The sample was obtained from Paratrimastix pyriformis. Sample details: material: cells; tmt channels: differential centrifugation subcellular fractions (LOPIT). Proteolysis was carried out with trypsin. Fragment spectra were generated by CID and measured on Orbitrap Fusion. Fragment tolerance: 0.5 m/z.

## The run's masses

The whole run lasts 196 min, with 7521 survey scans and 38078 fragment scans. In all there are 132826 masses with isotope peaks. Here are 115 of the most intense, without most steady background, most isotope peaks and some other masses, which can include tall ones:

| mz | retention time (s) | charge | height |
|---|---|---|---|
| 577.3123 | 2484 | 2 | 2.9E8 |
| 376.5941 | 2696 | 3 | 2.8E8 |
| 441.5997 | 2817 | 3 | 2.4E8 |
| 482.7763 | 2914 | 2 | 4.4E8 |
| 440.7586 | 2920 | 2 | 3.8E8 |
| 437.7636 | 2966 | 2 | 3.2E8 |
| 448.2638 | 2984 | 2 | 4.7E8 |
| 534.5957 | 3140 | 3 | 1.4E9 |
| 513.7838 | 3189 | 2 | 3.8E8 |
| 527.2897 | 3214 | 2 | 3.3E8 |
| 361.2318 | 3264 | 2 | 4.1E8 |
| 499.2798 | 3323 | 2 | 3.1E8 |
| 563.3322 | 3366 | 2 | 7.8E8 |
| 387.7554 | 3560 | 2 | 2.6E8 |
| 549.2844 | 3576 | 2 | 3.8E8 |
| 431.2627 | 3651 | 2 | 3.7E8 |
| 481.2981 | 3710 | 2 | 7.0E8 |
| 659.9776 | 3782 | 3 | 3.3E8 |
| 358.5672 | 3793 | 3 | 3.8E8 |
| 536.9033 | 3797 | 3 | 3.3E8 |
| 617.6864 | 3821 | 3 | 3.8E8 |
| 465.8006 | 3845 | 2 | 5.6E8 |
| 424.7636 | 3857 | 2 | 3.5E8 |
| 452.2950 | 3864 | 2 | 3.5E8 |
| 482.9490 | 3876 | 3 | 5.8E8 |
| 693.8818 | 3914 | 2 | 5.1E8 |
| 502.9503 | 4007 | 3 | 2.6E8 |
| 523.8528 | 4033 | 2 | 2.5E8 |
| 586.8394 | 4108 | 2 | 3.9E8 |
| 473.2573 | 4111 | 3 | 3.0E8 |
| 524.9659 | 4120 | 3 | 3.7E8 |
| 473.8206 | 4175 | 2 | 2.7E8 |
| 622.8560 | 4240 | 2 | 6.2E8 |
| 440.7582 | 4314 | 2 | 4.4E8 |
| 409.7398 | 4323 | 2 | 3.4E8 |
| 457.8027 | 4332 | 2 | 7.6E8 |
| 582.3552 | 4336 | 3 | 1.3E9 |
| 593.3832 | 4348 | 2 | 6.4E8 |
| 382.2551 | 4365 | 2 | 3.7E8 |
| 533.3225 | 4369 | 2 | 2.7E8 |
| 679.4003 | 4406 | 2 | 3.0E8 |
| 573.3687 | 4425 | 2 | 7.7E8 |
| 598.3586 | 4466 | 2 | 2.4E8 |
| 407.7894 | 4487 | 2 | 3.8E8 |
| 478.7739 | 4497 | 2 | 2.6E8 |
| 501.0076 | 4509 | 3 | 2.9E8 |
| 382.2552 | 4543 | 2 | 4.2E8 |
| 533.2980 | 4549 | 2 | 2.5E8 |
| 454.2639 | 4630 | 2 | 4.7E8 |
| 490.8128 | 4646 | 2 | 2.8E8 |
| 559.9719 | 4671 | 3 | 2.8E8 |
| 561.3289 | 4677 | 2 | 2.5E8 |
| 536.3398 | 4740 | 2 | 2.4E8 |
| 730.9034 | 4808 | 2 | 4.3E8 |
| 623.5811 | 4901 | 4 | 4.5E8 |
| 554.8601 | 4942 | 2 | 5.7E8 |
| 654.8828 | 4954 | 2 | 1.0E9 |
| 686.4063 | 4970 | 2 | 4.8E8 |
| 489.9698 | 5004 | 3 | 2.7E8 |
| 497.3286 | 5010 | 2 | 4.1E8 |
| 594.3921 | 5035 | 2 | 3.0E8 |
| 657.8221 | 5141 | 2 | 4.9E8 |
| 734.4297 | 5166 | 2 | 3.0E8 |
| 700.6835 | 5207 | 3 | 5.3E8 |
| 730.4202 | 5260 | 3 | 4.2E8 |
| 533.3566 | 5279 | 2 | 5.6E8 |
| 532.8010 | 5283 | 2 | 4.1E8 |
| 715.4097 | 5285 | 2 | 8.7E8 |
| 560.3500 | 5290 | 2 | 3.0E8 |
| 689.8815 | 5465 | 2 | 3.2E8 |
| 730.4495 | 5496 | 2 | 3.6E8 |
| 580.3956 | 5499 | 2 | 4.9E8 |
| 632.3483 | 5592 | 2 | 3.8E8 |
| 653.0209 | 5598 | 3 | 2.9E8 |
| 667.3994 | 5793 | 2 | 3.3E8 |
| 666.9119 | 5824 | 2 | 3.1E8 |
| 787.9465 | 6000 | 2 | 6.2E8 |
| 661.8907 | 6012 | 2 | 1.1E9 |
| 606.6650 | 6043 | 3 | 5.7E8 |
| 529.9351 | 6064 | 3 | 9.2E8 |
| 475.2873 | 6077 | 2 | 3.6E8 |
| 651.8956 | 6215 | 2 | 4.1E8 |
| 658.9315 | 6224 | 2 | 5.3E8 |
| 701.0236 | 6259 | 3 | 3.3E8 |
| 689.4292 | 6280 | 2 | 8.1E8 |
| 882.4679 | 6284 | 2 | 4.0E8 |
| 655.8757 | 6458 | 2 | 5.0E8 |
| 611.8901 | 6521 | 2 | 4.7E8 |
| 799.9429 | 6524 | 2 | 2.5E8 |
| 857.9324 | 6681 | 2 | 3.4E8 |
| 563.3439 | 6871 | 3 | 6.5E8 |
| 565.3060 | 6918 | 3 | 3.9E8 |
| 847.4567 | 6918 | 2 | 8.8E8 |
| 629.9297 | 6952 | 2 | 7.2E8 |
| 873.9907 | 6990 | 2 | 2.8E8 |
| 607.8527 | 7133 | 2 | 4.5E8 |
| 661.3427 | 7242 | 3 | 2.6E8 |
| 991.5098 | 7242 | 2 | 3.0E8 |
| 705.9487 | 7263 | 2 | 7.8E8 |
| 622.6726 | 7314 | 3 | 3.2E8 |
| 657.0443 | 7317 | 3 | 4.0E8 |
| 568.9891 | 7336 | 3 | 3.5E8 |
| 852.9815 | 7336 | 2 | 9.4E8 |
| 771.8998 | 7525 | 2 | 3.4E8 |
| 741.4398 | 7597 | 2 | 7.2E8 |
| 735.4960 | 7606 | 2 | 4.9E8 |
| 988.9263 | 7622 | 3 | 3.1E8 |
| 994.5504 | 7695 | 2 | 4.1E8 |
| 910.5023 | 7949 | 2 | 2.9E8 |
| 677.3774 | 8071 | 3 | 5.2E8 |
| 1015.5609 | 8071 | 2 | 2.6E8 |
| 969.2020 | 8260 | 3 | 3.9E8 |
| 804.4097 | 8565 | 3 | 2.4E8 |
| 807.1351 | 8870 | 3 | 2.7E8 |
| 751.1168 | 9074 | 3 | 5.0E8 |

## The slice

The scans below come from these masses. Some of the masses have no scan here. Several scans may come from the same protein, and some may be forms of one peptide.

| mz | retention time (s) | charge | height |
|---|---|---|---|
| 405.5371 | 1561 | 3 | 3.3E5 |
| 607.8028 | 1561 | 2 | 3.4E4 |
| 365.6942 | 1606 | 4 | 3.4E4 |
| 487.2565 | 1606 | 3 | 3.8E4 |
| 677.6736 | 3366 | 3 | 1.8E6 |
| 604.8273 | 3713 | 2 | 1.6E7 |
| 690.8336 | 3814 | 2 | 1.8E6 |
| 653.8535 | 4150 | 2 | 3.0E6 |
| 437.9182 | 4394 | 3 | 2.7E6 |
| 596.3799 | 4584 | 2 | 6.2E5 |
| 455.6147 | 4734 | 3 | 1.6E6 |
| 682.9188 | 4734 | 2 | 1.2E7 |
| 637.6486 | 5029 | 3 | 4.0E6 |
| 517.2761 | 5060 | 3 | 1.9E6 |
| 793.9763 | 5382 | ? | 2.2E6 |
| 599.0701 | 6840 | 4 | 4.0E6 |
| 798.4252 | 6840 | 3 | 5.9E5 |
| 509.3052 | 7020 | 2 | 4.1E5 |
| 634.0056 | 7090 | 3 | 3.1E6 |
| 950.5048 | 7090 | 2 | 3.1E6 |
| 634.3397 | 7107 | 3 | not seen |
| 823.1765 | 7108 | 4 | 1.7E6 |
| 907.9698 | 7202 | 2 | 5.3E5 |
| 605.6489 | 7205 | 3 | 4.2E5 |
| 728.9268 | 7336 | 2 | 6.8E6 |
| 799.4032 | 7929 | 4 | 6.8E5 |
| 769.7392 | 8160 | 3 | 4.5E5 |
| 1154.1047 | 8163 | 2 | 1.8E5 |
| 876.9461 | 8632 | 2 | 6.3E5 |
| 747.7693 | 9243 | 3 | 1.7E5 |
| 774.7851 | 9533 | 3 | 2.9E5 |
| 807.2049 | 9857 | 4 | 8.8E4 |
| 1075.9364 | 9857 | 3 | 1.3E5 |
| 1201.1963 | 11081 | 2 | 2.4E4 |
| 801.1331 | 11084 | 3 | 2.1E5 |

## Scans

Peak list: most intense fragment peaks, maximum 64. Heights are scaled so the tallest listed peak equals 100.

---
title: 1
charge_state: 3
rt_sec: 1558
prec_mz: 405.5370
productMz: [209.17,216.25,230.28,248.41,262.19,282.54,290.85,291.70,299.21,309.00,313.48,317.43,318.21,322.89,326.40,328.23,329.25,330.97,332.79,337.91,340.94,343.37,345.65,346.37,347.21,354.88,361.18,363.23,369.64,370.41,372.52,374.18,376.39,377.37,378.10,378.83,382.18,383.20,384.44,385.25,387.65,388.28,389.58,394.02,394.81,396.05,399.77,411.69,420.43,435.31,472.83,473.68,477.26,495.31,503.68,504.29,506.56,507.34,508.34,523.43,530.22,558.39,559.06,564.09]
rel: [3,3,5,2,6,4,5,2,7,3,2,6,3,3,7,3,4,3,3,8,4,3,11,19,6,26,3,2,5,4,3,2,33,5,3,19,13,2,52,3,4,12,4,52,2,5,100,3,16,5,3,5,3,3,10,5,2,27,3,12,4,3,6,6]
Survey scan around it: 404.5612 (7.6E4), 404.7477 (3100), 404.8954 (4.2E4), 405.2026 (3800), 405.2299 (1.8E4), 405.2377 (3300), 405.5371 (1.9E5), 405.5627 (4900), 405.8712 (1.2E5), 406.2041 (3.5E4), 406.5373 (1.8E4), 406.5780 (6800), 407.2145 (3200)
Ions assigned: 209.17 (b2) | 346.37 (b3) | 376.39 (y1) | 377.37 (y1 M+1) | 382.18 (y7(3+)) | 399.77 (p-H2O(3+)) | 420.43 (b7(2+)) | 477.26 (b4) | 503.68 (y6(2+)) | 523.43 (y2)
Leading candidate: AHHMSQM[+15.9949]K[+229.1629]
P(correct): 90%
From: Adenosylhomocysteinase (PAPYR_7721, A0ABQ8UEP3)

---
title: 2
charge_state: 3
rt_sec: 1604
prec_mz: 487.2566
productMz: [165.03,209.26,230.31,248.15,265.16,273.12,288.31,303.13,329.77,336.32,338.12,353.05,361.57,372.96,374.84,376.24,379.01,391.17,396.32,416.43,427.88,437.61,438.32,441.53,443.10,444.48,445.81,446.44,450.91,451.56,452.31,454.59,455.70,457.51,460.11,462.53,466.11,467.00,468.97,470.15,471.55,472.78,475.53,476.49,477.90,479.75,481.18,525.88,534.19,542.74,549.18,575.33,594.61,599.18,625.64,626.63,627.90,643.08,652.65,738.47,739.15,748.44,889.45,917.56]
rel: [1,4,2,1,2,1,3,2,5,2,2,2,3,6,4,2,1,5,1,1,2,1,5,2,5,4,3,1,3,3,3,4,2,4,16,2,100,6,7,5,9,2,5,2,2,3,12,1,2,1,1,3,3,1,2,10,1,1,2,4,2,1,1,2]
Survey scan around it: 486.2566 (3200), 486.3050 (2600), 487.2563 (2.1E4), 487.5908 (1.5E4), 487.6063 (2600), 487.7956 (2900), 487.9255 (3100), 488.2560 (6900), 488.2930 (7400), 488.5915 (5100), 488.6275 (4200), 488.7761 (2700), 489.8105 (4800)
Ions assigned: 288.31 (b3(2+)) | 438.32 (b2) | 460.11 (b6-H2O(2+)) | 481.18 (p-H2O(3+)) | 575.33 (b3) | 738.47 (y4)
Leading candidate: [+229.1629]-AHHM[+15.9949]SQM[+15.9949]K[+229.1629]
P(correct): 90%
From: Adenosylhomocysteinase (PAPYR_7721, A0ABQ8UEP3)

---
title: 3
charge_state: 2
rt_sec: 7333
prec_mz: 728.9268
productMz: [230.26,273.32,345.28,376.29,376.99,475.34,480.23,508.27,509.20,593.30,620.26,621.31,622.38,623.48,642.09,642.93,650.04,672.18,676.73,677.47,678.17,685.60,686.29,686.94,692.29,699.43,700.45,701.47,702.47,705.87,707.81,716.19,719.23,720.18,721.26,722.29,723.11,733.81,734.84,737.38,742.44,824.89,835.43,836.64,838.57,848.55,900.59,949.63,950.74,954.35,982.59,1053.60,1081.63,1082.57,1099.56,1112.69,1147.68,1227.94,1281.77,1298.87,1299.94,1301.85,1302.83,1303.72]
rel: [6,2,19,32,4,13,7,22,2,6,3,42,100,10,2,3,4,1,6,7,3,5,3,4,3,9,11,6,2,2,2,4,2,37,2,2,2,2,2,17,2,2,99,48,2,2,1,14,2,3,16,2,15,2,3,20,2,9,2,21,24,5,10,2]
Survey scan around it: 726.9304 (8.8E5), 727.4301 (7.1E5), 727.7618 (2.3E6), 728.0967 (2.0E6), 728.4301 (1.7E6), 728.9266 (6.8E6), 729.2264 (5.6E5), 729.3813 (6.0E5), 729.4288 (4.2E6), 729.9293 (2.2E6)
Ions assigned: 345.28 (b1) | 376.29 (y1) | 475.34 (y2) | 480.23 (a2) | 508.27 (b2) | 509.20 (b2 M+1) | 593.30 (a3) | 621.31 (b3) | 622.38 (y3) | 623.48 (y3 M+1) | 720.18 (p-H2O(2+)) | 737.38 (y4) | 835.43 (b5) | 949.63 (y6) | 950.74 (y6 M+1) | 982.59 (b6) | 1081.63 (b7) | 1082.57 (b7 M+1) | 1112.69 (y7)
Leading candidate: [+229.1629]-DYIVDFVK[+229.1629]
P(correct): 99%
From: Vacuolar membrane protease (PAPYR_1051, A0ABQ8UTE9)

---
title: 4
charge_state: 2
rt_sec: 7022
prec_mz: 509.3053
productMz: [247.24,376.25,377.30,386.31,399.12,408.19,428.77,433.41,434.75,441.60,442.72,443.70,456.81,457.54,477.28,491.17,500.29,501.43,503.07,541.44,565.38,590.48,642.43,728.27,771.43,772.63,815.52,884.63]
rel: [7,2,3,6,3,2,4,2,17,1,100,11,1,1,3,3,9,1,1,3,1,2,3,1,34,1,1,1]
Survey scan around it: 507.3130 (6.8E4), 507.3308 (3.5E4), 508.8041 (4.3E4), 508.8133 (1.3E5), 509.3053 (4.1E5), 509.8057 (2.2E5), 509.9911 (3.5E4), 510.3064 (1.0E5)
Ions assigned: 247.24 (y2) | 376.25 (y3) | 477.28 (y4) | 500.29 (p-H2O(2+)) | 541.44 (b3) | 642.43 (b4) | 771.43 (b5) | 772.63 (b5 M+1) | 884.63 (b6)
Leading candidate: [+229.1629]-VIVTEID
P(correct): 98%
From: Adenosylhomocysteinase (PAPYR_7721, A0ABQ8UEP3)

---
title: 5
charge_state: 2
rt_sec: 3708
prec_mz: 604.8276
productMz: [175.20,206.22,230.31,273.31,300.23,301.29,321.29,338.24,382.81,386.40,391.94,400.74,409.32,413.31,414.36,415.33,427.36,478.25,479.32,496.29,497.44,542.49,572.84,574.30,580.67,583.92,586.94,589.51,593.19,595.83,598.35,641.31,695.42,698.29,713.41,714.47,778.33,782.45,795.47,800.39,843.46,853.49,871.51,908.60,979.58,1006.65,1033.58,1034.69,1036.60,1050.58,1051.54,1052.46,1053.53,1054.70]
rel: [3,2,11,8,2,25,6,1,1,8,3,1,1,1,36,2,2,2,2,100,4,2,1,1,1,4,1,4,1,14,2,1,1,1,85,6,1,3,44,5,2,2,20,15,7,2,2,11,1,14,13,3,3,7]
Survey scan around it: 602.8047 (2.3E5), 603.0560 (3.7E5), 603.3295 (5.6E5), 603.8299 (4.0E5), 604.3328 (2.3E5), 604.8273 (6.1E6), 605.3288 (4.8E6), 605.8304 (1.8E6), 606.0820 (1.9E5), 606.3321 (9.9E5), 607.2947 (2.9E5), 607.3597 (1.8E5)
Ions assigned: 175.20 (y1) | 273.31 (a1) | 301.29 (b1) | 321.29 (y2-NH3) | 338.24 (y2) | 386.40 (a2) | 409.32 (y3) | 414.36 (b2) | 415.33 (b2 M+1) | 496.29 (y4) | 497.44 (y4 M+1) | 595.83 (p-H2O(2+)) | 713.41 (b5) | 714.47 (b5 M+1) | 782.45 (b6-H2O) | 795.47 (y7) | 800.39 (b6) | 853.49 (b7-H2O) | 871.51 (b7) | 908.60 (y8) | 1006.65 (a8) | 1034.69 (b8)
Leading candidate: [+229.1629]-ALPSDSAYR
P(correct): 99%
From: Vacuolar membrane protease (PAPYR_1051, A0ABQ8UTE9)

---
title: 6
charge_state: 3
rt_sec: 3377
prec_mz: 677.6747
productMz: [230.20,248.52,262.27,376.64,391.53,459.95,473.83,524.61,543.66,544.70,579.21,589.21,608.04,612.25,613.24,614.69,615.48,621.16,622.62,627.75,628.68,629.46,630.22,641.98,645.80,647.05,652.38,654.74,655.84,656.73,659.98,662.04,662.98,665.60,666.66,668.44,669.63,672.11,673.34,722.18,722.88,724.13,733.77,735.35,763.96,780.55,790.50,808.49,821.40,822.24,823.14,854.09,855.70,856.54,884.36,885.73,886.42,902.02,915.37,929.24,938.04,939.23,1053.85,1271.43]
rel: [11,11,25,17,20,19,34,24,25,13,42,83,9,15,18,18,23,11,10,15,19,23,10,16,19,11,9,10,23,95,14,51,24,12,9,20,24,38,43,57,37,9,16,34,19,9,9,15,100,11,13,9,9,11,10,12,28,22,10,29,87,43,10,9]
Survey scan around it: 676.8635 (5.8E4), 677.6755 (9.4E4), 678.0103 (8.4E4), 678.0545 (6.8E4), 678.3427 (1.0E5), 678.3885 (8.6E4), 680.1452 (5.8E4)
Ions assigned: -
Leading candidate: unknown

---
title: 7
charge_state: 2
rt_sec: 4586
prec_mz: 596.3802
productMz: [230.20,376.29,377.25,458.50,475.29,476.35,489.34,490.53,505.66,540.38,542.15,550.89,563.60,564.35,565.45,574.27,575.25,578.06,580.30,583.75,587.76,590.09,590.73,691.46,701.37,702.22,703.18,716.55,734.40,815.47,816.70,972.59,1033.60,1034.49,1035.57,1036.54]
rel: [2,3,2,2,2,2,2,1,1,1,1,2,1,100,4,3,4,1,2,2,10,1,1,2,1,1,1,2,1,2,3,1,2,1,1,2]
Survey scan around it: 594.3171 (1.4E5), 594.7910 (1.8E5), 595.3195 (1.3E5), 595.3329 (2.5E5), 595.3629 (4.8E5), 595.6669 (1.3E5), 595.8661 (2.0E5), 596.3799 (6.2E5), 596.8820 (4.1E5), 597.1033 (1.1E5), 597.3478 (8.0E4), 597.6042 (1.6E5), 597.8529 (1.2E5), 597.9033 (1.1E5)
Ions assigned: -
Leading candidate: unassigned

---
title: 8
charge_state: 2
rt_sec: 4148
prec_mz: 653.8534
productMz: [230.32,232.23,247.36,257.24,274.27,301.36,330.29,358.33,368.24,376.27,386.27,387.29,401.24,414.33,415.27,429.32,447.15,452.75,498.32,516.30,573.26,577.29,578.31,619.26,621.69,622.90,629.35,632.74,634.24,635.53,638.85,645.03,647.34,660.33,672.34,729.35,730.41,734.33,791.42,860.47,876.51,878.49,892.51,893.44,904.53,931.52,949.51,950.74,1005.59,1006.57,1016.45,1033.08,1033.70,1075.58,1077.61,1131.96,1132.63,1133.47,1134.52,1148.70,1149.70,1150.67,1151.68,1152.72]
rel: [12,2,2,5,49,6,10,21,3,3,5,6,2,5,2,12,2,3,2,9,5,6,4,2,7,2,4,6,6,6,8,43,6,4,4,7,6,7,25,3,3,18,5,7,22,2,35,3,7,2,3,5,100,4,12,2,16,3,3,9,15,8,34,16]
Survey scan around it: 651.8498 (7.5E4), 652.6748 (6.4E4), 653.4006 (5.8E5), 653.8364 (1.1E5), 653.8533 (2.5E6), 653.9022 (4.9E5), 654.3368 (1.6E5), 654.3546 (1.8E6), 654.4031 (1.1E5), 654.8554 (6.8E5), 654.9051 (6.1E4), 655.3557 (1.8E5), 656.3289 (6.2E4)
Ions assigned: 257.24 (y2-NH3) | 274.27 (y2) | 330.29 (a1) | 358.33 (b1) | 386.27 (y3-NH3) | 401.24 (a2) | 429.32 (b2) | 516.30 (b3 or y4) | 629.35 (b4-H2O) | 645.03 (p-H2O(2+)) | 647.34 (b4) | 660.33 (y6) | 734.33 (b5) | 791.42 (y7 or b6) | 860.47 (y8-H2O) | 876.51 (a7) | 878.49 (y8) | 904.53 (b7) | 931.52 (y9-H2O) | 949.51 (y9) | 1005.59 (a8) | 1016.45 (b8-NH3) | 1033.70 (b8) | 1132.63 (b9) | 1133.47 (b9 M+1)
Leading candidate: [+229.1629]-QASMSGLEVR
P(correct): 99%
From: Adenosylhomocysteinase (PAPYR_7721, A0ABQ8UEP3)

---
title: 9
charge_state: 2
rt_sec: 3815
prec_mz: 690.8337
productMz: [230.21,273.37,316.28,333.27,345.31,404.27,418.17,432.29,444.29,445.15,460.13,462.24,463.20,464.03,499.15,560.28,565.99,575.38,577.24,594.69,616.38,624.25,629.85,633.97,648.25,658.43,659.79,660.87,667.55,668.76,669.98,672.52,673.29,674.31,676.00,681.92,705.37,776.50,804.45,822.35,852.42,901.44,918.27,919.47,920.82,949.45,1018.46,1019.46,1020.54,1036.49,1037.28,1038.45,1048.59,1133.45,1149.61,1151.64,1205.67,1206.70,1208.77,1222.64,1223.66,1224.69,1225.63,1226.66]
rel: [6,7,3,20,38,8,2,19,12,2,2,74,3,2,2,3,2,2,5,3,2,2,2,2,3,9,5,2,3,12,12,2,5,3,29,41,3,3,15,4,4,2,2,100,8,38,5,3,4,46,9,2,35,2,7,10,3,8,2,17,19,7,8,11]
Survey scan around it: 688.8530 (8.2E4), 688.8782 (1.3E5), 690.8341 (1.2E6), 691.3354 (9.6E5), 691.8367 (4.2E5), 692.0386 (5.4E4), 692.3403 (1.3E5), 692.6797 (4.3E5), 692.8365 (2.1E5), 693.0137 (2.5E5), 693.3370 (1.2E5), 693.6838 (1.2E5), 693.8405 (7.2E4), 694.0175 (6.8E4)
Ions assigned: 316.28 (y3-NH3) | 333.27 (y3) | 345.31 (b1) | 404.27 (a2) | 432.29 (b2) | 444.29 (y4-H2O) | 462.24 (y4) | 463.20 (y4 M+1) | 560.28 (y5-NH3) | 577.24 (y5) | 658.43 (b4-H2O) | 681.92 (p-H2O(2+)) | 705.37 (y6) | 776.50 (a5) | 804.45 (b5) | 852.42 (y7) | 901.44 (b6-H2O) | 919.47 (b6) | 949.45 (y8) | 1018.46 (y9-H2O) | 1020.54 (a7) | 1036.49 (y9) | 1048.59 (b7) | 1149.61 (b8) | 1206.70 (b9)
Leading candidate: [+229.1629]-DSPFQDETGR
P(correct): 99%
From: Uncharacterized protein (PAPYR_4640, A0ABQ8UJE6)

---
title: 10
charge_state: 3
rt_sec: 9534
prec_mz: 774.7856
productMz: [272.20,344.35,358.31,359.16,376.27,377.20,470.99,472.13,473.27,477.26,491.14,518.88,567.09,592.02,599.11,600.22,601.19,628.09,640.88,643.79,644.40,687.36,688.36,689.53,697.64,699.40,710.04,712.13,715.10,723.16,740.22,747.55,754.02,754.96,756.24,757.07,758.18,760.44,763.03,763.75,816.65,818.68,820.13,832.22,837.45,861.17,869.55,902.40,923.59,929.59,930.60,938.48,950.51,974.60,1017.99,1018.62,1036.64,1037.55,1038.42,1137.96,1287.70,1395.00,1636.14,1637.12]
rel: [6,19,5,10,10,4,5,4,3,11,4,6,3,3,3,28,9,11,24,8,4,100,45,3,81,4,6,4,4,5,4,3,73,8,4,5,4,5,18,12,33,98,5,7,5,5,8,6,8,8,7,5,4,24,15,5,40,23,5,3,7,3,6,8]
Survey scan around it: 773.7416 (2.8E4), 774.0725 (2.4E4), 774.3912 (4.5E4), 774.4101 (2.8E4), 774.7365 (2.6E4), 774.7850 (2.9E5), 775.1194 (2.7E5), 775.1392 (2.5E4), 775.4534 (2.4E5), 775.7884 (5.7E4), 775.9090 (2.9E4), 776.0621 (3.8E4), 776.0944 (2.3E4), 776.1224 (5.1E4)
Ions assigned: 344.35 (y4(2+)) | 358.31 (y1-H2O) | 359.16 (y1-NH3) | 376.27 (y1) | 477.26 (y2) | 518.88 (b8(2+)) | 640.88 (b10(2+)) | 643.79 (y9(2+)) | 687.36 (y4) | 688.36 (y4 M+1) | 697.64 (b11(2+)) | 754.02 (b12(2+)) | 760.44 (b6) | 816.65 (y5) | 818.68 (b13(2+)) | 923.59 (b7 or b15(2+)) | 929.59 (y6) | 1018.62 (b8-H2O) | 1036.64 (b8) | 1037.55 (b8 M+1)
Leading candidate: [+229.1629]-AVEGSSYLPFLLEPITK[+229.1629]
P(correct): 99%
From: Uncharacterized protein (PAPYR_2444, A0ABQ8UQE4)

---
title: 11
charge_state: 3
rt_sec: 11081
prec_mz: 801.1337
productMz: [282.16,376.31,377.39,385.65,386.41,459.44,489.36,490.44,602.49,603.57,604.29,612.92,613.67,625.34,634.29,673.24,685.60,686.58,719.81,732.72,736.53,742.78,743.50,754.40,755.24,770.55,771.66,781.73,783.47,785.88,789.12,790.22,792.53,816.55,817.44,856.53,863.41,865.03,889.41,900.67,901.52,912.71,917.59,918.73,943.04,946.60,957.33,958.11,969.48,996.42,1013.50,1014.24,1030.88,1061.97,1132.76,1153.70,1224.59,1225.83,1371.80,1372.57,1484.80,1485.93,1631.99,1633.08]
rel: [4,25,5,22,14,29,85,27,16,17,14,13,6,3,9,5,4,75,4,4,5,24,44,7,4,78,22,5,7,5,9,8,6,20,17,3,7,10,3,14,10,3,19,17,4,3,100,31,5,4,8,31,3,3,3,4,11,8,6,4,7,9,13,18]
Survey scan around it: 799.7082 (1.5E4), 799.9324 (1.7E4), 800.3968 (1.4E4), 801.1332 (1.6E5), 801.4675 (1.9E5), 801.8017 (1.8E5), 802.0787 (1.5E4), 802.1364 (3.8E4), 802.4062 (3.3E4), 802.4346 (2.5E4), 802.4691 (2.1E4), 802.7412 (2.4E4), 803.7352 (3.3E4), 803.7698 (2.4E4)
Ions assigned: 376.31 (y1) | 377.39 (y1 M+1) | 385.65 (y5(2+)) | 459.44 (y6(2+)) | 489.36 (y2) | 490.44 (y2 M+1) | 602.49 (y3) | 604.29 (b8-H2O(2+) or b8-NH3(2+)) | 612.92 (b8(2+)) | 686.58 (b9(2+)) | 742.78 (b10(2+)) | 770.55 (y5) | 771.66 (y5 M+1) | 816.55 (b11(2+)) | 863.41 (b5) | 865.03 (b12(2+)) | 900.67 (b13(2+)) | 917.59 (y6) | 957.33 (b14(2+)) | 1013.50 (b15(2+)) | 1224.59 (b8) | 1371.80 (b9) | 1484.80 (b10) | 1631.99 (b11)
Leading candidate: [+229.1629]-LYLEDPTYFIFPAIIK[+229.1629]
P(correct): 99%
From: PLP-dependent aminotransferase family protein (PAPYR_576, A0ABQ8UVJ5)

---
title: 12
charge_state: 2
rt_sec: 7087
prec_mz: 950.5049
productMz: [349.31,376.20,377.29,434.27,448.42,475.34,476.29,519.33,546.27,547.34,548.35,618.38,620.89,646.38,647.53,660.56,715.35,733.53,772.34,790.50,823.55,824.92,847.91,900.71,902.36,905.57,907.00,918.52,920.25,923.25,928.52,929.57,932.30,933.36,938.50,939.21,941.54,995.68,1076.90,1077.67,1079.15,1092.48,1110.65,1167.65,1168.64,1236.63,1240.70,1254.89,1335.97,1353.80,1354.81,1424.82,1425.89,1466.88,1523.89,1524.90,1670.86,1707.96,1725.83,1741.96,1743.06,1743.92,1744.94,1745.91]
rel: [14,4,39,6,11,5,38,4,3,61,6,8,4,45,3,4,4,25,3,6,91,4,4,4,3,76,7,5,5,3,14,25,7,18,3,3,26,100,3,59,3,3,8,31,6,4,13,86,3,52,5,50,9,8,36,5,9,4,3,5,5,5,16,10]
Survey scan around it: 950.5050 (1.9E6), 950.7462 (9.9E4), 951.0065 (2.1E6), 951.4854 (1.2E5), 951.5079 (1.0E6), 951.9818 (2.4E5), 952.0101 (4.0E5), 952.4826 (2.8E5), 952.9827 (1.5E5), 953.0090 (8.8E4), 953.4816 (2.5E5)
Ions assigned: 349.31 (a1) | 377.29 (b1) | 434.27 (y4) | 448.42 (a2) | 476.29 (b2) | 519.33 (a3) | 547.34 (y5 or b3) | 646.38 (b4) | 647.53 (b4 M+1) | 660.56 (y6) | 733.53 (b5) | 790.50 (b6) | 823.55 (y7) | 905.57 (b7) | 938.50 (y8) | 941.54 (p-H2O(2+)) | 995.68 (y9) | 1077.67 (b9) | 1110.65 (y10) | 1167.65 (y11) | 1168.64 (y11 M+1) | 1236.63 (y12-H2O) | 1240.70 (b10) | 1254.89 (y12) | 1353.80 (y13 or b11) | 1424.82 (y14) | 1425.89 (y14 M+1) | 1466.88 (b12) | 1523.89 (y15) | 1524.90 (y15 M+1) | 1707.96 (b15-H2O) | 1725.83 (b15)
Leading candidate: [+229.1629]-FVAVSGDGDYIISTAR
P(correct): 99%
From: Coatomer subunit beta' (PAPYR_10407, A0ABQ9YMM1)

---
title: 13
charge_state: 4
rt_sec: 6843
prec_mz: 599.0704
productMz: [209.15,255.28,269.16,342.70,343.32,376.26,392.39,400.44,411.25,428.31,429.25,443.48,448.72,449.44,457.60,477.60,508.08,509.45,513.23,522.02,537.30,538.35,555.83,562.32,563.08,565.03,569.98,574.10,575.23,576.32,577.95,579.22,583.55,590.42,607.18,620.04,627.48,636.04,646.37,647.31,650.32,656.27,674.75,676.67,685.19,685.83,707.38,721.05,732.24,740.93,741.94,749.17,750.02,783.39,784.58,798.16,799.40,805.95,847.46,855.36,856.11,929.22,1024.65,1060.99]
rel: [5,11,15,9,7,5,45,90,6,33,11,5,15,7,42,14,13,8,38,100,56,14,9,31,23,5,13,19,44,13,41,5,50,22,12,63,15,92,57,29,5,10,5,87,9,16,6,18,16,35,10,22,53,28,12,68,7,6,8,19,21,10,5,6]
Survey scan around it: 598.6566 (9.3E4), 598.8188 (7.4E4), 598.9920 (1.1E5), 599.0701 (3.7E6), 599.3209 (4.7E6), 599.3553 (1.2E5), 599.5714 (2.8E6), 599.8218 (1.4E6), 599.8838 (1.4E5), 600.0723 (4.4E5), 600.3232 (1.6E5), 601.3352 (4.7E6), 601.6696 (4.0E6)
Ions assigned: 269.16 (b3(2+)) | 342.70 (b4(2+)) | 343.32 (b1) | 392.39 (y7(2+)) | 411.25 (y4-NH3) | 428.31 (y4) | 429.25 (y4 M+1) | 509.45 (a3) | 513.23 (y10(2+)) | 522.02 (b7(2+)) | 537.30 (b3) | 538.35 (b3 M+1) | 562.32 (y11(2+)) | 575.23 (y5) | 576.32 (y5 M+1) | 583.55 (b14(3+)) | 607.18 (b15(3+)) | 620.04 (y12(2+)) | 636.04 (b9(2+)) | 646.37 (y6) | 647.31 (y6 M+1) | 676.67 (y13(2+)) | 685.83 (b10(2+)) | 721.05 (b11(2+)) | 740.93 (y14(2+)) | 783.39 (y7) | 784.58 (y7 M+1) | 798.16 (y15(2+)) | 805.95 (b13(2+)) | 855.36 (y16(2+)) | 929.22 (y17(2+)) | 1024.65 (y10) | 1060.99 (b18(2+))
Leading candidate: [+229.1629]-IGHFDNEIDVAGLHAFPGVR
P(correct): 99%
From: Adenosylhomocysteinase (PAPYR_7721, A0ABQ8UEP3)

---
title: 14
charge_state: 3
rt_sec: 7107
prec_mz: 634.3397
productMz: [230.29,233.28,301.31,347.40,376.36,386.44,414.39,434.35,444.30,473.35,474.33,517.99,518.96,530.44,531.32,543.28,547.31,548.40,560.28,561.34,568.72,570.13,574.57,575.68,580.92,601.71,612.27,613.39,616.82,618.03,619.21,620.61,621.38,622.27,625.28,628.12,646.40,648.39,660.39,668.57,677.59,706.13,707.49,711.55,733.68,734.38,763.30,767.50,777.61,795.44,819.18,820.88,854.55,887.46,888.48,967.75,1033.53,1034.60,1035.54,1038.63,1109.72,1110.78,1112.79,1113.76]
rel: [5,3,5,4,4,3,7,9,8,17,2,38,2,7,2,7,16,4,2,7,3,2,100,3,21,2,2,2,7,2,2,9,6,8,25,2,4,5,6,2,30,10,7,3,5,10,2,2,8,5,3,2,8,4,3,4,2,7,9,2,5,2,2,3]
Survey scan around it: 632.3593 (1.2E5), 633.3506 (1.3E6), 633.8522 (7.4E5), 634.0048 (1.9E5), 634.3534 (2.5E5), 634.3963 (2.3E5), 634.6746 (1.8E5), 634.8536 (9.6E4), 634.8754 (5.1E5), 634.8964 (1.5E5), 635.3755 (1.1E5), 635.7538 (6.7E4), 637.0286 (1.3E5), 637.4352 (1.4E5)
Ions assigned: 347.40 (y3) | 434.35 (y4) | 547.31 (y5 or b3) | 620.61 (b10(2+)) | 646.40 (b4) | 660.39 (y6) | 677.59 (y13(2+) or b11(2+)) | 734.38 (b12(2+)) | 854.55 (b15-H2O(2+)) | 887.46 (b7-H2O)
Leading candidate: [+229.1629]-FVAVSGDGDYIISTAR at M+1
P(correct): 60%
Competing matches: something unlisted [40%]
From: Coatomer subunit beta' (PAPYR_10407, A0ABQ9YMM1), if the peptide is right

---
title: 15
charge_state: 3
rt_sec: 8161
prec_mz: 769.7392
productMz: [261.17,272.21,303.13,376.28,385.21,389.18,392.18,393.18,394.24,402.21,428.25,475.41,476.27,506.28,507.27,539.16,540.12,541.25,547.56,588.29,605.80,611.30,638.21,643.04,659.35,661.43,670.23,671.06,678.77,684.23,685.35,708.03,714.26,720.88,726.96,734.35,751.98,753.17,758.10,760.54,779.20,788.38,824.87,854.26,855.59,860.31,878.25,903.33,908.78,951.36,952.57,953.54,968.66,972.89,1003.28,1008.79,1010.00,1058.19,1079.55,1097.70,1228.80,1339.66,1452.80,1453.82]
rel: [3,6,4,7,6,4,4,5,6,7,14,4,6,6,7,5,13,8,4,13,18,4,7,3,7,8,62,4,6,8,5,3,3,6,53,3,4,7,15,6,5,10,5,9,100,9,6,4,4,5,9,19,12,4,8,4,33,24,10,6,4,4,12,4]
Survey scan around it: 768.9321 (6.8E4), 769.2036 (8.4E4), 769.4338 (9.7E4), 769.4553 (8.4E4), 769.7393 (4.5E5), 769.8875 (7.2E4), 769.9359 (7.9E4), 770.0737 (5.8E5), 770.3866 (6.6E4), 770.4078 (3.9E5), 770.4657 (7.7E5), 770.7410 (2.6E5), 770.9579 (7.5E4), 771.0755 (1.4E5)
Ions assigned: 385.21 (y3-NH3) | 428.25 (y7(2+)) | 540.12 (b8(2+) or y9-H2O(2+)) | 588.29 (y4 or b4) | 605.80 (b9(2+) or y10-H2O(2+)) | 659.35 (y5) | 661.43 (b10-H2O(2+)) | 670.23 (b10(2+)) | 678.77 (y11(2+)) | 726.96 (b11(2+)) | 788.38 (b6) | 824.87 (b13(2+)) | 855.59 (y7) | 860.31 (y14(2+) or b14(2+)) | 951.36 (b7) | 953.54 (b15(2+)) | 968.66 (y8) | 1058.19 (b17-H2O(2+)) | 1079.55 (b8) | 1097.70 (y9) | 1228.80 (y10) | 1339.66 (b10) | 1452.80 (b11) | 1453.82 (b11 M+1)
Leading candidate: [+229.1629]-TVGTEAYQMEIPVAWVQR
P(correct): 99%
From: DNA mismatch repair protein MutS clamp domain-containing protein (PAPYR_8309, A0ABQ8UF42)

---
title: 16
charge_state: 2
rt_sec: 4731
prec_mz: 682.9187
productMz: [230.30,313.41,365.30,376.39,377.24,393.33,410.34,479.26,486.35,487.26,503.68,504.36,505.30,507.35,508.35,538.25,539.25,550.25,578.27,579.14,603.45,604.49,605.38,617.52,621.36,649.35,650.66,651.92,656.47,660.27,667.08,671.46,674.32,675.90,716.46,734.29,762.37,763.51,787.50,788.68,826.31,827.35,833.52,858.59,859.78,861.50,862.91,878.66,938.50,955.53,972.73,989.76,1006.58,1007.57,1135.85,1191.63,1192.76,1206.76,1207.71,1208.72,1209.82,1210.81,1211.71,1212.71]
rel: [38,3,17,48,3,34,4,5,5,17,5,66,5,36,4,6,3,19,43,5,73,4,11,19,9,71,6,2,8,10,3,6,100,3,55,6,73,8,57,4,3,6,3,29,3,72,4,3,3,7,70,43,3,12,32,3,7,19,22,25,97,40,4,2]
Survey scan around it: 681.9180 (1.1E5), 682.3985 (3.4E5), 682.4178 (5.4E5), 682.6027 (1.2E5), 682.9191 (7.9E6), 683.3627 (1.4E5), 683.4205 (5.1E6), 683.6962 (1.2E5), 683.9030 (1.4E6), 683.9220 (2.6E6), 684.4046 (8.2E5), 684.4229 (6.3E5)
Ions assigned: 365.30 (a1) | 376.39 (y1) | 377.24 (y1 M+1) | 393.33 (b1) | 479.26 (a2) | 486.35 (y2-H2O) | 487.26 (y2-NH3 or y7(2+)) | 504.36 (y2) | 505.30 (y2 M+1) | 507.35 (b2) | 508.35 (b2 M+1) | 550.25 (a3) | 578.27 (b3) | 579.14 (b3 M+1) | 603.45 (y3) | 604.49 (y3 M+1) | 621.36 (a4) | 649.35 (b4) | 674.32 (p-H2O(2+)) | 716.46 (y4) | 762.37 (b5) | 763.51 (b5 M+1) | 787.50 (y5) | 788.68 (y5 M+1) | 833.52 (a6) | 858.59 (y6) | 859.78 (y6 M+1) | 861.50 (b6) | 955.53 (y7-NH3) | 972.73 (y7) | 989.76 (b7)
Leading candidate: [+229.1629]-YNAALVQK[+229.1629]
P(correct): 99%
From: Coatomer subunit beta' (PAPYR_10407, A0ABQ9YMM1)

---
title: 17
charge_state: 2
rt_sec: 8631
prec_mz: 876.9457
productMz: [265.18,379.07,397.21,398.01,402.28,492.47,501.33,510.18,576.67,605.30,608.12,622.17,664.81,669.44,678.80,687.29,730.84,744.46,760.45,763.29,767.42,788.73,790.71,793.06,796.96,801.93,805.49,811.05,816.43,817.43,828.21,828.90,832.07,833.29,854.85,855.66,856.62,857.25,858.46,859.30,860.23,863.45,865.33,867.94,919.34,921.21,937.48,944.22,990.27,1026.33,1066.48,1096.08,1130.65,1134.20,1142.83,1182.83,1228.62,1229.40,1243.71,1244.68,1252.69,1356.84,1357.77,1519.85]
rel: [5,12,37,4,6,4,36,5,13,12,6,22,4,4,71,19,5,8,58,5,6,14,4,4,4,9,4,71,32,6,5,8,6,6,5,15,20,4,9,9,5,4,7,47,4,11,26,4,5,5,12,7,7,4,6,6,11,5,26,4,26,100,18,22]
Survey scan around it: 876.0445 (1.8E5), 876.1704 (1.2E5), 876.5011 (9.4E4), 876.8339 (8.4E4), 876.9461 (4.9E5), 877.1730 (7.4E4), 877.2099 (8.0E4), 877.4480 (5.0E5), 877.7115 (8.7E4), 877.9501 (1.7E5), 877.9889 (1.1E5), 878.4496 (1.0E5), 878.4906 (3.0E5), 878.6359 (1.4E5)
Ions assigned: 397.21 (y3) | 398.01 (y3 M+1) | 402.28 (b2) | 501.33 (b3) | 510.18 (y4) | 605.30 (y5-H2O) | 669.44 (b4-H2O) | 687.29 (b4) | 816.43 (b5) | 817.43 (b5 M+1) | 863.45 (y7-NH3) | 867.94 (p-H2O(2+)) | 937.48 (y8) | 1066.48 (y9) | 1130.65 (b8) | 1243.71 (b9) | 1244.68 (b9 M+1) | 1252.69 (y10) | 1356.84 (b10) | 1357.77 (b10 M+1) | 1519.85 (b11)
Leading candidate: [+229.1629]-TAVWEGPC[+57.0215]LIYTN
P(correct): 99%
From: Coatomer subunit beta' (PAPYR_10407, A0ABQ9YMM1)

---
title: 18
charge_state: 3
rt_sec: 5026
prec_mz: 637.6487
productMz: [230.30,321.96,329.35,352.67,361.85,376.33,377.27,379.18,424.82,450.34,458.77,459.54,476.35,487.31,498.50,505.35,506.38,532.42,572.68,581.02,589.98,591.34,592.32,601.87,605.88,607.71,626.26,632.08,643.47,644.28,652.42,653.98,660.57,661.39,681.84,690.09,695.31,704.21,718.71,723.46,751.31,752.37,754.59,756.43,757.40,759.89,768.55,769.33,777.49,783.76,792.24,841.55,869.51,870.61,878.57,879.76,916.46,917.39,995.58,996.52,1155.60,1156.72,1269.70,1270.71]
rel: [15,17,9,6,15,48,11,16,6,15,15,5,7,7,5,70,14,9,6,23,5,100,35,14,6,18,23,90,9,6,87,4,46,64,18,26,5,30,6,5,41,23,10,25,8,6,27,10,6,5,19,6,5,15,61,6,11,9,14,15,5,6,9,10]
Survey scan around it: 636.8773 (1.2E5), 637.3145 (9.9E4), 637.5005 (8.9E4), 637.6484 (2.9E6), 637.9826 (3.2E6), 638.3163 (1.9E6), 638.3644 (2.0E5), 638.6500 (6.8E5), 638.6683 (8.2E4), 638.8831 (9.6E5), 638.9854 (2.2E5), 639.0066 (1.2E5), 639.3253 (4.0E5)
Ions assigned: 321.96 (y3(2+)) | 329.35 (b1) | 376.33 (y1) | 377.27 (y1 M+1) | 379.18 (y4(2+)) | 424.82 (b5(2+)) | 458.77 (y5(2+)) | 476.35 (b2) | 487.31 (y2-H2O) | 498.50 (b6(2+)) | 505.35 (y2) | 506.38 (y2 M+1) | 532.42 (y6(2+)) | 581.02 (y7(2+)) | 591.34 (b3) | 592.32 (b3 M+1) | 626.26 (b8-H2O(2+)) | 660.57 (y8(2+)) | 704.21 (b9(2+)) | 723.46 (a4) | 751.31 (b4) | 752.37 (b4 M+1) | 756.43 (y4) | 757.40 (y4 M+1) | 768.55 (b10(2+)) | 792.24 (y10(2+)) | 916.46 (y5) | 995.58 (b6) | 1155.60 (b7) | 1269.70 (b8)
Leading candidate: [+229.1629]-VFDC[+57.0215]PFC[+57.0215]NHEK[+229.1629]
P(correct): 99%
From: Transcription elongation factor 1 homolog (PAPYR_2743, A0ABQ8UNZ5)

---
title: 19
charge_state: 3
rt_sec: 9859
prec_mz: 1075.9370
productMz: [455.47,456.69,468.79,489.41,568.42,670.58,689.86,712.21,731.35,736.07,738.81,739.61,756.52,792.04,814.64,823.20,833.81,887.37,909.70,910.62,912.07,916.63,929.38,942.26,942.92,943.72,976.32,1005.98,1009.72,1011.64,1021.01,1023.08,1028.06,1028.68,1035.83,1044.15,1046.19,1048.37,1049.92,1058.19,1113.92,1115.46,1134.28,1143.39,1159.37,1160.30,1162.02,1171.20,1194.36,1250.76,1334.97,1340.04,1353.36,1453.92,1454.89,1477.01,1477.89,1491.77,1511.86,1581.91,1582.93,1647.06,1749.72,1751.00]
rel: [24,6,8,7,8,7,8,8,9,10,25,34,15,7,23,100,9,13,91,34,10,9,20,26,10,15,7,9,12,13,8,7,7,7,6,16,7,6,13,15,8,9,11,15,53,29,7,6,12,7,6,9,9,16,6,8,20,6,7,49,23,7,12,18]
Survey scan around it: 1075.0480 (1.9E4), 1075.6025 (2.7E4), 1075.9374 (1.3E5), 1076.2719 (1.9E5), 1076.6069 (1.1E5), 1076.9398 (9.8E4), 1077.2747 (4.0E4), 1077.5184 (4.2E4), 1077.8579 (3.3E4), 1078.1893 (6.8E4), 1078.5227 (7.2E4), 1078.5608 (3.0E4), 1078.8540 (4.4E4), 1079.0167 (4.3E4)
Ions assigned: 455.47 (y6(2+)) | 489.41 (y2) | 823.20 (y13(2+)) | 887.37 (y15(2+)) | 909.70 (y6) | 910.62 (y6 M+1) | 943.72 (y16(2+)) | 1011.64 (a8) | 1159.37 (b20(2+)) | 1250.76 (y9) | 1453.92 (b11) | 1454.89 (b11 M+1) | 1477.01 (y11) | 1581.91 (b13) | 1582.93 (b13 M+1)
Leading candidate: [+229.1629]-LEDVQGAPDWLGAPAPENQVPPLLLK[+229.1629]
P(correct): 90%
From: Uncharacterized protein (PAPYR_2444, A0ABQ8UQE4)

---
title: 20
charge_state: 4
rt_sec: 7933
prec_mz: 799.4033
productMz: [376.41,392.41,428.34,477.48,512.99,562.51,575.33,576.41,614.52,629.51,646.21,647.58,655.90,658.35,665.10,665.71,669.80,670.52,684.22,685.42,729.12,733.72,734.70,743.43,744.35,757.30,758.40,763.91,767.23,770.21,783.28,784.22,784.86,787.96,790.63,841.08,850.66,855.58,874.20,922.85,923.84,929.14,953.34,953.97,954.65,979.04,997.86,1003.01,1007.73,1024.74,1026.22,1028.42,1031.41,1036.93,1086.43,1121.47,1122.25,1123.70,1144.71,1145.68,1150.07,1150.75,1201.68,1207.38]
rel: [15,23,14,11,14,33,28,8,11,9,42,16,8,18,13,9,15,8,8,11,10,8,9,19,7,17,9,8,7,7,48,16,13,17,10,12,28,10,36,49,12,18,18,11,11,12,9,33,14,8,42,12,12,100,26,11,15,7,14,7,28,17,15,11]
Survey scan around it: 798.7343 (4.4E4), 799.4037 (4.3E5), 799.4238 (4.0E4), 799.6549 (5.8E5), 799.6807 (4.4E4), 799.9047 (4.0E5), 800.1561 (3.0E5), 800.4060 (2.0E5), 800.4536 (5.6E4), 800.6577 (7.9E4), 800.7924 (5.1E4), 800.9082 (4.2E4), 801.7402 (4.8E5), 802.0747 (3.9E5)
Compared with scan 13, this peptide measures about 801.33 Da heavier. Recurring here: that scan's y4, y5, y6, y7, y11(2+), y16(2+) and y17(2+). Shifted by that mass, divided by the ion's charge: that scan's b3(2+) to 669.80 (b10(2+) here), b4(2+) to 743.43 (b11(2+) here), b7(2+) to 922.85 (b14(2+) here), b9(2+) to 1036.93 (b16(2+) here), b11(2+) to 1121.47 (b18(2+) here).
Ions assigned: 428.34 (y4) | 562.51 (y11(2+)) | 575.33 (y5) | 576.41 (y5 M+1) | 646.21 (y6) | 658.35 (b4) | 669.80 (b10(2+)) | 684.22 (y19(3+)) | 743.43 (b11(2+)) | 757.30 (b5) | 758.40 (b5 M+1) | 783.28 (y7) | 784.22 (y7 M+1) | 855.58 (y16(2+)) | 874.20 (b22(3+)) | 922.85 (b14(2+)) | 929.14 (y17(2+)) | 953.34 (y9) | 979.04 (b15(2+)) | 997.86 (y18(2+)) | 1026.22 (y19(2+)) | 1031.41 (b7) | 1036.93 (b16(2+)) | 1121.47 (b18(2+)) | 1123.70 (y11) | 1150.07 (b19(2+)) | 1201.68 (b9)
Leading candidate: [+229.1629]-DQ[+0.9840]AIVC[+57.0215]NIGHFDNEIDVAGLHAFPGVR
P(correct): 90%
From: Adenosylhomocysteinase (PAPYR_7721, A0ABQ8UEP3)

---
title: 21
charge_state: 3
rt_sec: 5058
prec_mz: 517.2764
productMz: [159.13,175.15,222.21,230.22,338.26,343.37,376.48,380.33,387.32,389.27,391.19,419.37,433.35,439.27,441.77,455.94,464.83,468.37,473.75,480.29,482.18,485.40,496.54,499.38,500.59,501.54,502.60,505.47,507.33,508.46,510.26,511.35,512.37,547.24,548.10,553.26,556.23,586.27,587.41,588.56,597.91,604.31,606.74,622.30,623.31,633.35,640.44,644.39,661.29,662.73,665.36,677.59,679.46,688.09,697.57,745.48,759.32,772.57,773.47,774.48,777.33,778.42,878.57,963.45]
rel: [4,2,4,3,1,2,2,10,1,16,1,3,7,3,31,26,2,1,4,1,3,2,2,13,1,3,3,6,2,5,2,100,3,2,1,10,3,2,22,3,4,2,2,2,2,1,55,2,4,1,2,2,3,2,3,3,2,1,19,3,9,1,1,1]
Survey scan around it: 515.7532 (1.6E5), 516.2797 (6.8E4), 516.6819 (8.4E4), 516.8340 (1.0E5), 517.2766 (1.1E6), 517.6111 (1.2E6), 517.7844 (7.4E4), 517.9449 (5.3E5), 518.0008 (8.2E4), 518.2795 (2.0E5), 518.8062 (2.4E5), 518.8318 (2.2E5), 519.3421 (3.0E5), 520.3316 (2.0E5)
Ions assigned: 159.13 (imm(W)) | 175.15 (y1) | 380.33 (y6-H2O(2+)) | 389.27 (y6(2+)) | 439.27 (y3) | 455.94 (b5(2+)) | 482.18 (y7(2+)) | 499.38 (b6(2+)) | 511.35 (p-H2O(3+)) | 553.26 (y4) | 556.23 (b7(2+)) | 587.41 (b3) | 588.56 (b3 M+1) | 597.91 (b8-H2O(2+)) | 622.30 (y5-H2O) | 640.44 (y5) | 679.46 (b9-H2O(2+)) | 745.48 (a4) | 773.47 (b4) | 774.48 (b4 M+1) | 777.33 (y6) | 778.42 (y6 M+1) | 963.45 (y7)
Leading candidate: [+229.1629]-ILMWHSNTYR
P(correct): 99%
From: Coatomer subunit beta' (PAPYR_10407, A0ABQ9YMM1)

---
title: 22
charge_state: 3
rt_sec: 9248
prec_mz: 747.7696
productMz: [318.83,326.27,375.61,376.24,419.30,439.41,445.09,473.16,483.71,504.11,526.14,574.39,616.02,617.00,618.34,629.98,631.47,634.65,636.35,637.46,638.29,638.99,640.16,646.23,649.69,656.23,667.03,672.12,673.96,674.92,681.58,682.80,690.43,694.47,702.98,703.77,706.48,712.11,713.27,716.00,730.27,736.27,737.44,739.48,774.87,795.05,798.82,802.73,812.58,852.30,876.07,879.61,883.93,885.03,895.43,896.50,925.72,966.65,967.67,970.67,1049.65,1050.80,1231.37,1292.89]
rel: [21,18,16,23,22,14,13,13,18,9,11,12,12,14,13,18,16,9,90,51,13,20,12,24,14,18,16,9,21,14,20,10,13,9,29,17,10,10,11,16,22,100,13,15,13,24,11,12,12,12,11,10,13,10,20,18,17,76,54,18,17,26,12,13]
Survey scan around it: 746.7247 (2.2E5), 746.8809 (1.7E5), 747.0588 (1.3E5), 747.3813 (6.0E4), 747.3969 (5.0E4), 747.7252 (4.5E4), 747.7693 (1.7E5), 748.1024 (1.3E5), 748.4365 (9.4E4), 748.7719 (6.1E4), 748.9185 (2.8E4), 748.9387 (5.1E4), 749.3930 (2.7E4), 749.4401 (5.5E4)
Ions assigned: 318.83 (y3(2+)) | 376.24 (y1) | 419.30 (y5(2+)) | 483.71 (b8(2+)) | 618.34 (y3-H2O) | 636.35 (y3) | 673.96 (y10(2+)) | 702.98 (b12(2+)) | 730.27 (y11(2+)) | 852.30 (b15(2+)) | 895.43 (b7) | 966.65 (b8) | 967.67 (b8 M+1)
Leading candidate: [+229.1629]-IGPLGDLAPLDLSNPYK[+229.1629]
P(correct): 99%
From: Cilia- and flagella-associated protein 61 (PAPYR_197, A0ABQ8UVQ4)

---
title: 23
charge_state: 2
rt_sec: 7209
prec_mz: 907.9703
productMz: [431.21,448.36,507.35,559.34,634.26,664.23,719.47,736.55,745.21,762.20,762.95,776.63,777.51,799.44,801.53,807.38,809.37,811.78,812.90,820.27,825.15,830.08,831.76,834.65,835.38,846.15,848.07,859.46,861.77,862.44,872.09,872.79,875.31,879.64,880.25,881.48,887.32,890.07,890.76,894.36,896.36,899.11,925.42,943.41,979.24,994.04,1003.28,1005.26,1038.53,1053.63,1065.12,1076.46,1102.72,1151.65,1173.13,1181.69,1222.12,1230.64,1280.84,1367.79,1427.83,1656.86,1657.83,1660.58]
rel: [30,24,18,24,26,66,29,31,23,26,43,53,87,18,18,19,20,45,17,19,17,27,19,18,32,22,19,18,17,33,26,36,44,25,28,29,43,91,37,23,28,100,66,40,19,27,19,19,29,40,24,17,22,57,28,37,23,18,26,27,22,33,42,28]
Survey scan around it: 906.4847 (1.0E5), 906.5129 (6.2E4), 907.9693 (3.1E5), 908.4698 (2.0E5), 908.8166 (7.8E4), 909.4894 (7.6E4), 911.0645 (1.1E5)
Ions assigned: 431.21 (y3-NH3) | 448.36 (y3) | 507.35 (a3) | 559.34 (y4-H2O) | 634.26 (y5) | 777.51 (b5) | 899.11 (p-H2O(2+)) | 925.42 (y7) | 1038.53 (y8) | 1053.63 (b7) | 1151.65 (y9) | 1181.69 (b8) | 1367.79 (b10) | 1427.83 (y11)
Leading candidate: [+229.1629]-GTFELLYQGEC[+57.0215]LR
P(correct): 99%
From: Uncharacterized protein (PAPYR_4640, A0ABQ8UJE6)

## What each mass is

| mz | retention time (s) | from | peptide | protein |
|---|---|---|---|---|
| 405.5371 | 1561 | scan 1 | AHHMSQM[+15.9949]K[+229.1629] | Adenosylhomocysteinase (A0ABQ8UEP3) |
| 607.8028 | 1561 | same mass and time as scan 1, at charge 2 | AHHMSQM[+15.9949]K[+229.1629] | Adenosylhomocysteinase (A0ABQ8UEP3) |
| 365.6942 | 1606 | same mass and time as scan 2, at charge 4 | [+229.1629]-AHHM[+15.9949]SQM[+15.9949]K[+229.1629] | Adenosylhomocysteinase (A0ABQ8UEP3) |
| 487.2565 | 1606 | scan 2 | [+229.1629]-AHHM[+15.9949]SQM[+15.9949]K[+229.1629] | Adenosylhomocysteinase (A0ABQ8UEP3) |
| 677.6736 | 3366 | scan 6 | unassigned | - |
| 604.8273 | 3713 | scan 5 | [+229.1629]-ALPSDSAYR | Vacuolar membrane protease (A0ABQ8UTE9) |
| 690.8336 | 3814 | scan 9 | [+229.1629]-DSPFQDETGR | Uncharacterized protein (A0ABQ8UJE6) |
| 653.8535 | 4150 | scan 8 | [+229.1629]-QASMSGLEVR | Adenosylhomocysteinase (A0ABQ8UEP3) |
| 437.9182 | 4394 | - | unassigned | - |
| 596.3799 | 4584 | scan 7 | unassigned | - |
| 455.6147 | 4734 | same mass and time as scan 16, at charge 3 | [+229.1629]-YNAALVQK[+229.1629] | Coatomer subunit beta' (A0ABQ9YMM1) |
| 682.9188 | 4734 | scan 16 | [+229.1629]-YNAALVQK[+229.1629] | Coatomer subunit beta' (A0ABQ9YMM1) |
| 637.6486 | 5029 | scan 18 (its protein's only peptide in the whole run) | [+229.1629]-VFDC[+57.0215]PFC[+57.0215]NHEK[+229.1629] | Transcription elongation factor 1 homolog (A0ABQ8UNZ5) (rests on one peptide) |
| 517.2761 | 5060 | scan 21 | [+229.1629]-ILMWHSNTYR | Coatomer subunit beta' (A0ABQ9YMM1) |
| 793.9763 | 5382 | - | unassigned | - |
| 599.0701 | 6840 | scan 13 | [+229.1629]-IGHFDNEIDVAGLHAFPGVR | Adenosylhomocysteinase (A0ABQ8UEP3) |
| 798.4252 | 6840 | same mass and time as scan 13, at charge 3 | [+229.1629]-IGHFDNEIDVAGLHAFPGVR | Adenosylhomocysteinase (A0ABQ8UEP3) |
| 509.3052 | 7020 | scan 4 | [+229.1629]-VIVTEID | Adenosylhomocysteinase (A0ABQ8UEP3) |
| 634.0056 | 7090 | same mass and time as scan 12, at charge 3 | [+229.1629]-FVAVSGDGDYIISTAR | Coatomer subunit beta' (A0ABQ9YMM1) |
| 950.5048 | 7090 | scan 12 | [+229.1629]-FVAVSGDGDYIISTAR | Coatomer subunit beta' (A0ABQ9YMM1) |
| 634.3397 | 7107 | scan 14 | [+229.1629]-FVAVSGDGDYIISTAR at M+1 (uncertain) | Coatomer subunit beta' (A0ABQ9YMM1), if the peptide is right |
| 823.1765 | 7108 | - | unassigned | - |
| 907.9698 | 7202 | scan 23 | [+229.1629]-GTFELLYQGEC[+57.0215]LR | Uncharacterized protein (A0ABQ8UJE6) |
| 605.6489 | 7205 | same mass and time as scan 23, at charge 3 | [+229.1629]-GTFELLYQGEC[+57.0215]LR | Uncharacterized protein (A0ABQ8UJE6) |
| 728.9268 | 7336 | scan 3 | [+229.1629]-DYIVDFVK[+229.1629] | Vacuolar membrane protease (A0ABQ8UTE9) |
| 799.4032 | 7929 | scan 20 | [+229.1629]-DQ[+0.9840]AIVC[+57.0215]NIGHFDNEIDVAGLHAFPGVR | Adenosylhomocysteinase (A0ABQ8UEP3) |
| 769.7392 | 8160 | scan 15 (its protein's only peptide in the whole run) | [+229.1629]-TVGTEAYQMEIPVAWVQR | DNA mismatch repair protein MutS clamp domain-containing protein (A0ABQ8UF42) (rests on one peptide) |
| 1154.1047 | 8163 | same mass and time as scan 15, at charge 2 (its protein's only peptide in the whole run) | [+229.1629]-TVGTEAYQMEIPVAWVQR | DNA mismatch repair protein MutS clamp domain-containing protein (A0ABQ8UF42) (rests on one peptide) |
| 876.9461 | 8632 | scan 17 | [+229.1629]-TAVWEGPC[+57.0215]LIYTN | Coatomer subunit beta' (A0ABQ9YMM1) |
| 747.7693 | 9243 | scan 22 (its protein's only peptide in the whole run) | [+229.1629]-IGPLGDLAPLDLSNPYK[+229.1629] | Cilia- and flagella-associated protein 61 (A0ABQ8UVQ4) (rests on one peptide) |
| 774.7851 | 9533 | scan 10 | [+229.1629]-AVEGSSYLPFLLEPITK[+229.1629] | Uncharacterized protein (A0ABQ8UQE4) |
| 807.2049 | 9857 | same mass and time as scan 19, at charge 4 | [+229.1629]-LEDVQGAPDWLGAPAPENQVPPLLLK[+229.1629] | Uncharacterized protein (A0ABQ8UQE4) |
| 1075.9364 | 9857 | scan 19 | [+229.1629]-LEDVQGAPDWLGAPAPENQVPPLLLK[+229.1629] | Uncharacterized protein (A0ABQ8UQE4) |
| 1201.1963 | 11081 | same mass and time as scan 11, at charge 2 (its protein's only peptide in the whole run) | [+229.1629]-LYLEDPTYFIFPAIIK[+229.1629] | PLP-dependent aminotransferase family protein (A0ABQ8UVJ5) (rests on one peptide) |
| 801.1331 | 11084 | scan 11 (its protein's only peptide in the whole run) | [+229.1629]-LYLEDPTYFIFPAIIK[+229.1629] | PLP-dependent aminotransferase family protein (A0ABQ8UVJ5) (rests on one peptide) |

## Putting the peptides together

- Scans 1, 2, 4, 8, 13 and 20: 5 peptides of Adenosylhomocysteinase (PAPYR_7721, A0ABQ8UEP3). These scans cover residues 273-279, 285-294 and 318-352 of its 466 residues.
- Scans 3 and 5: 2 peptides of Vacuolar membrane protease (PAPYR_1051, A0ABQ8UTE9). These scans cover residues 69-76 and 760-768 of its 895 residues.
- Scans 9 and 23: 2 peptides of Uncharacterized protein (PAPYR_4640, A0ABQ8UJE6). These scans cover residues 105-127 of its 536 residues.
- Scans 10 and 19: 2 peptides of Uncharacterized protein (PAPYR_2444, A0ABQ8UQE4). These scans cover residues 1798-1814 and 2037-2062 of its 2558 residues.
- Scans 12, 16, 17 and 21: 4 peptides of Coatomer subunit beta' (PAPYR_10407, A0ABQ9YMM1). These scans cover residues 238-247, 403-418, 532-539 and 709-721 of its 837 residues. Scan 14 may belong here too.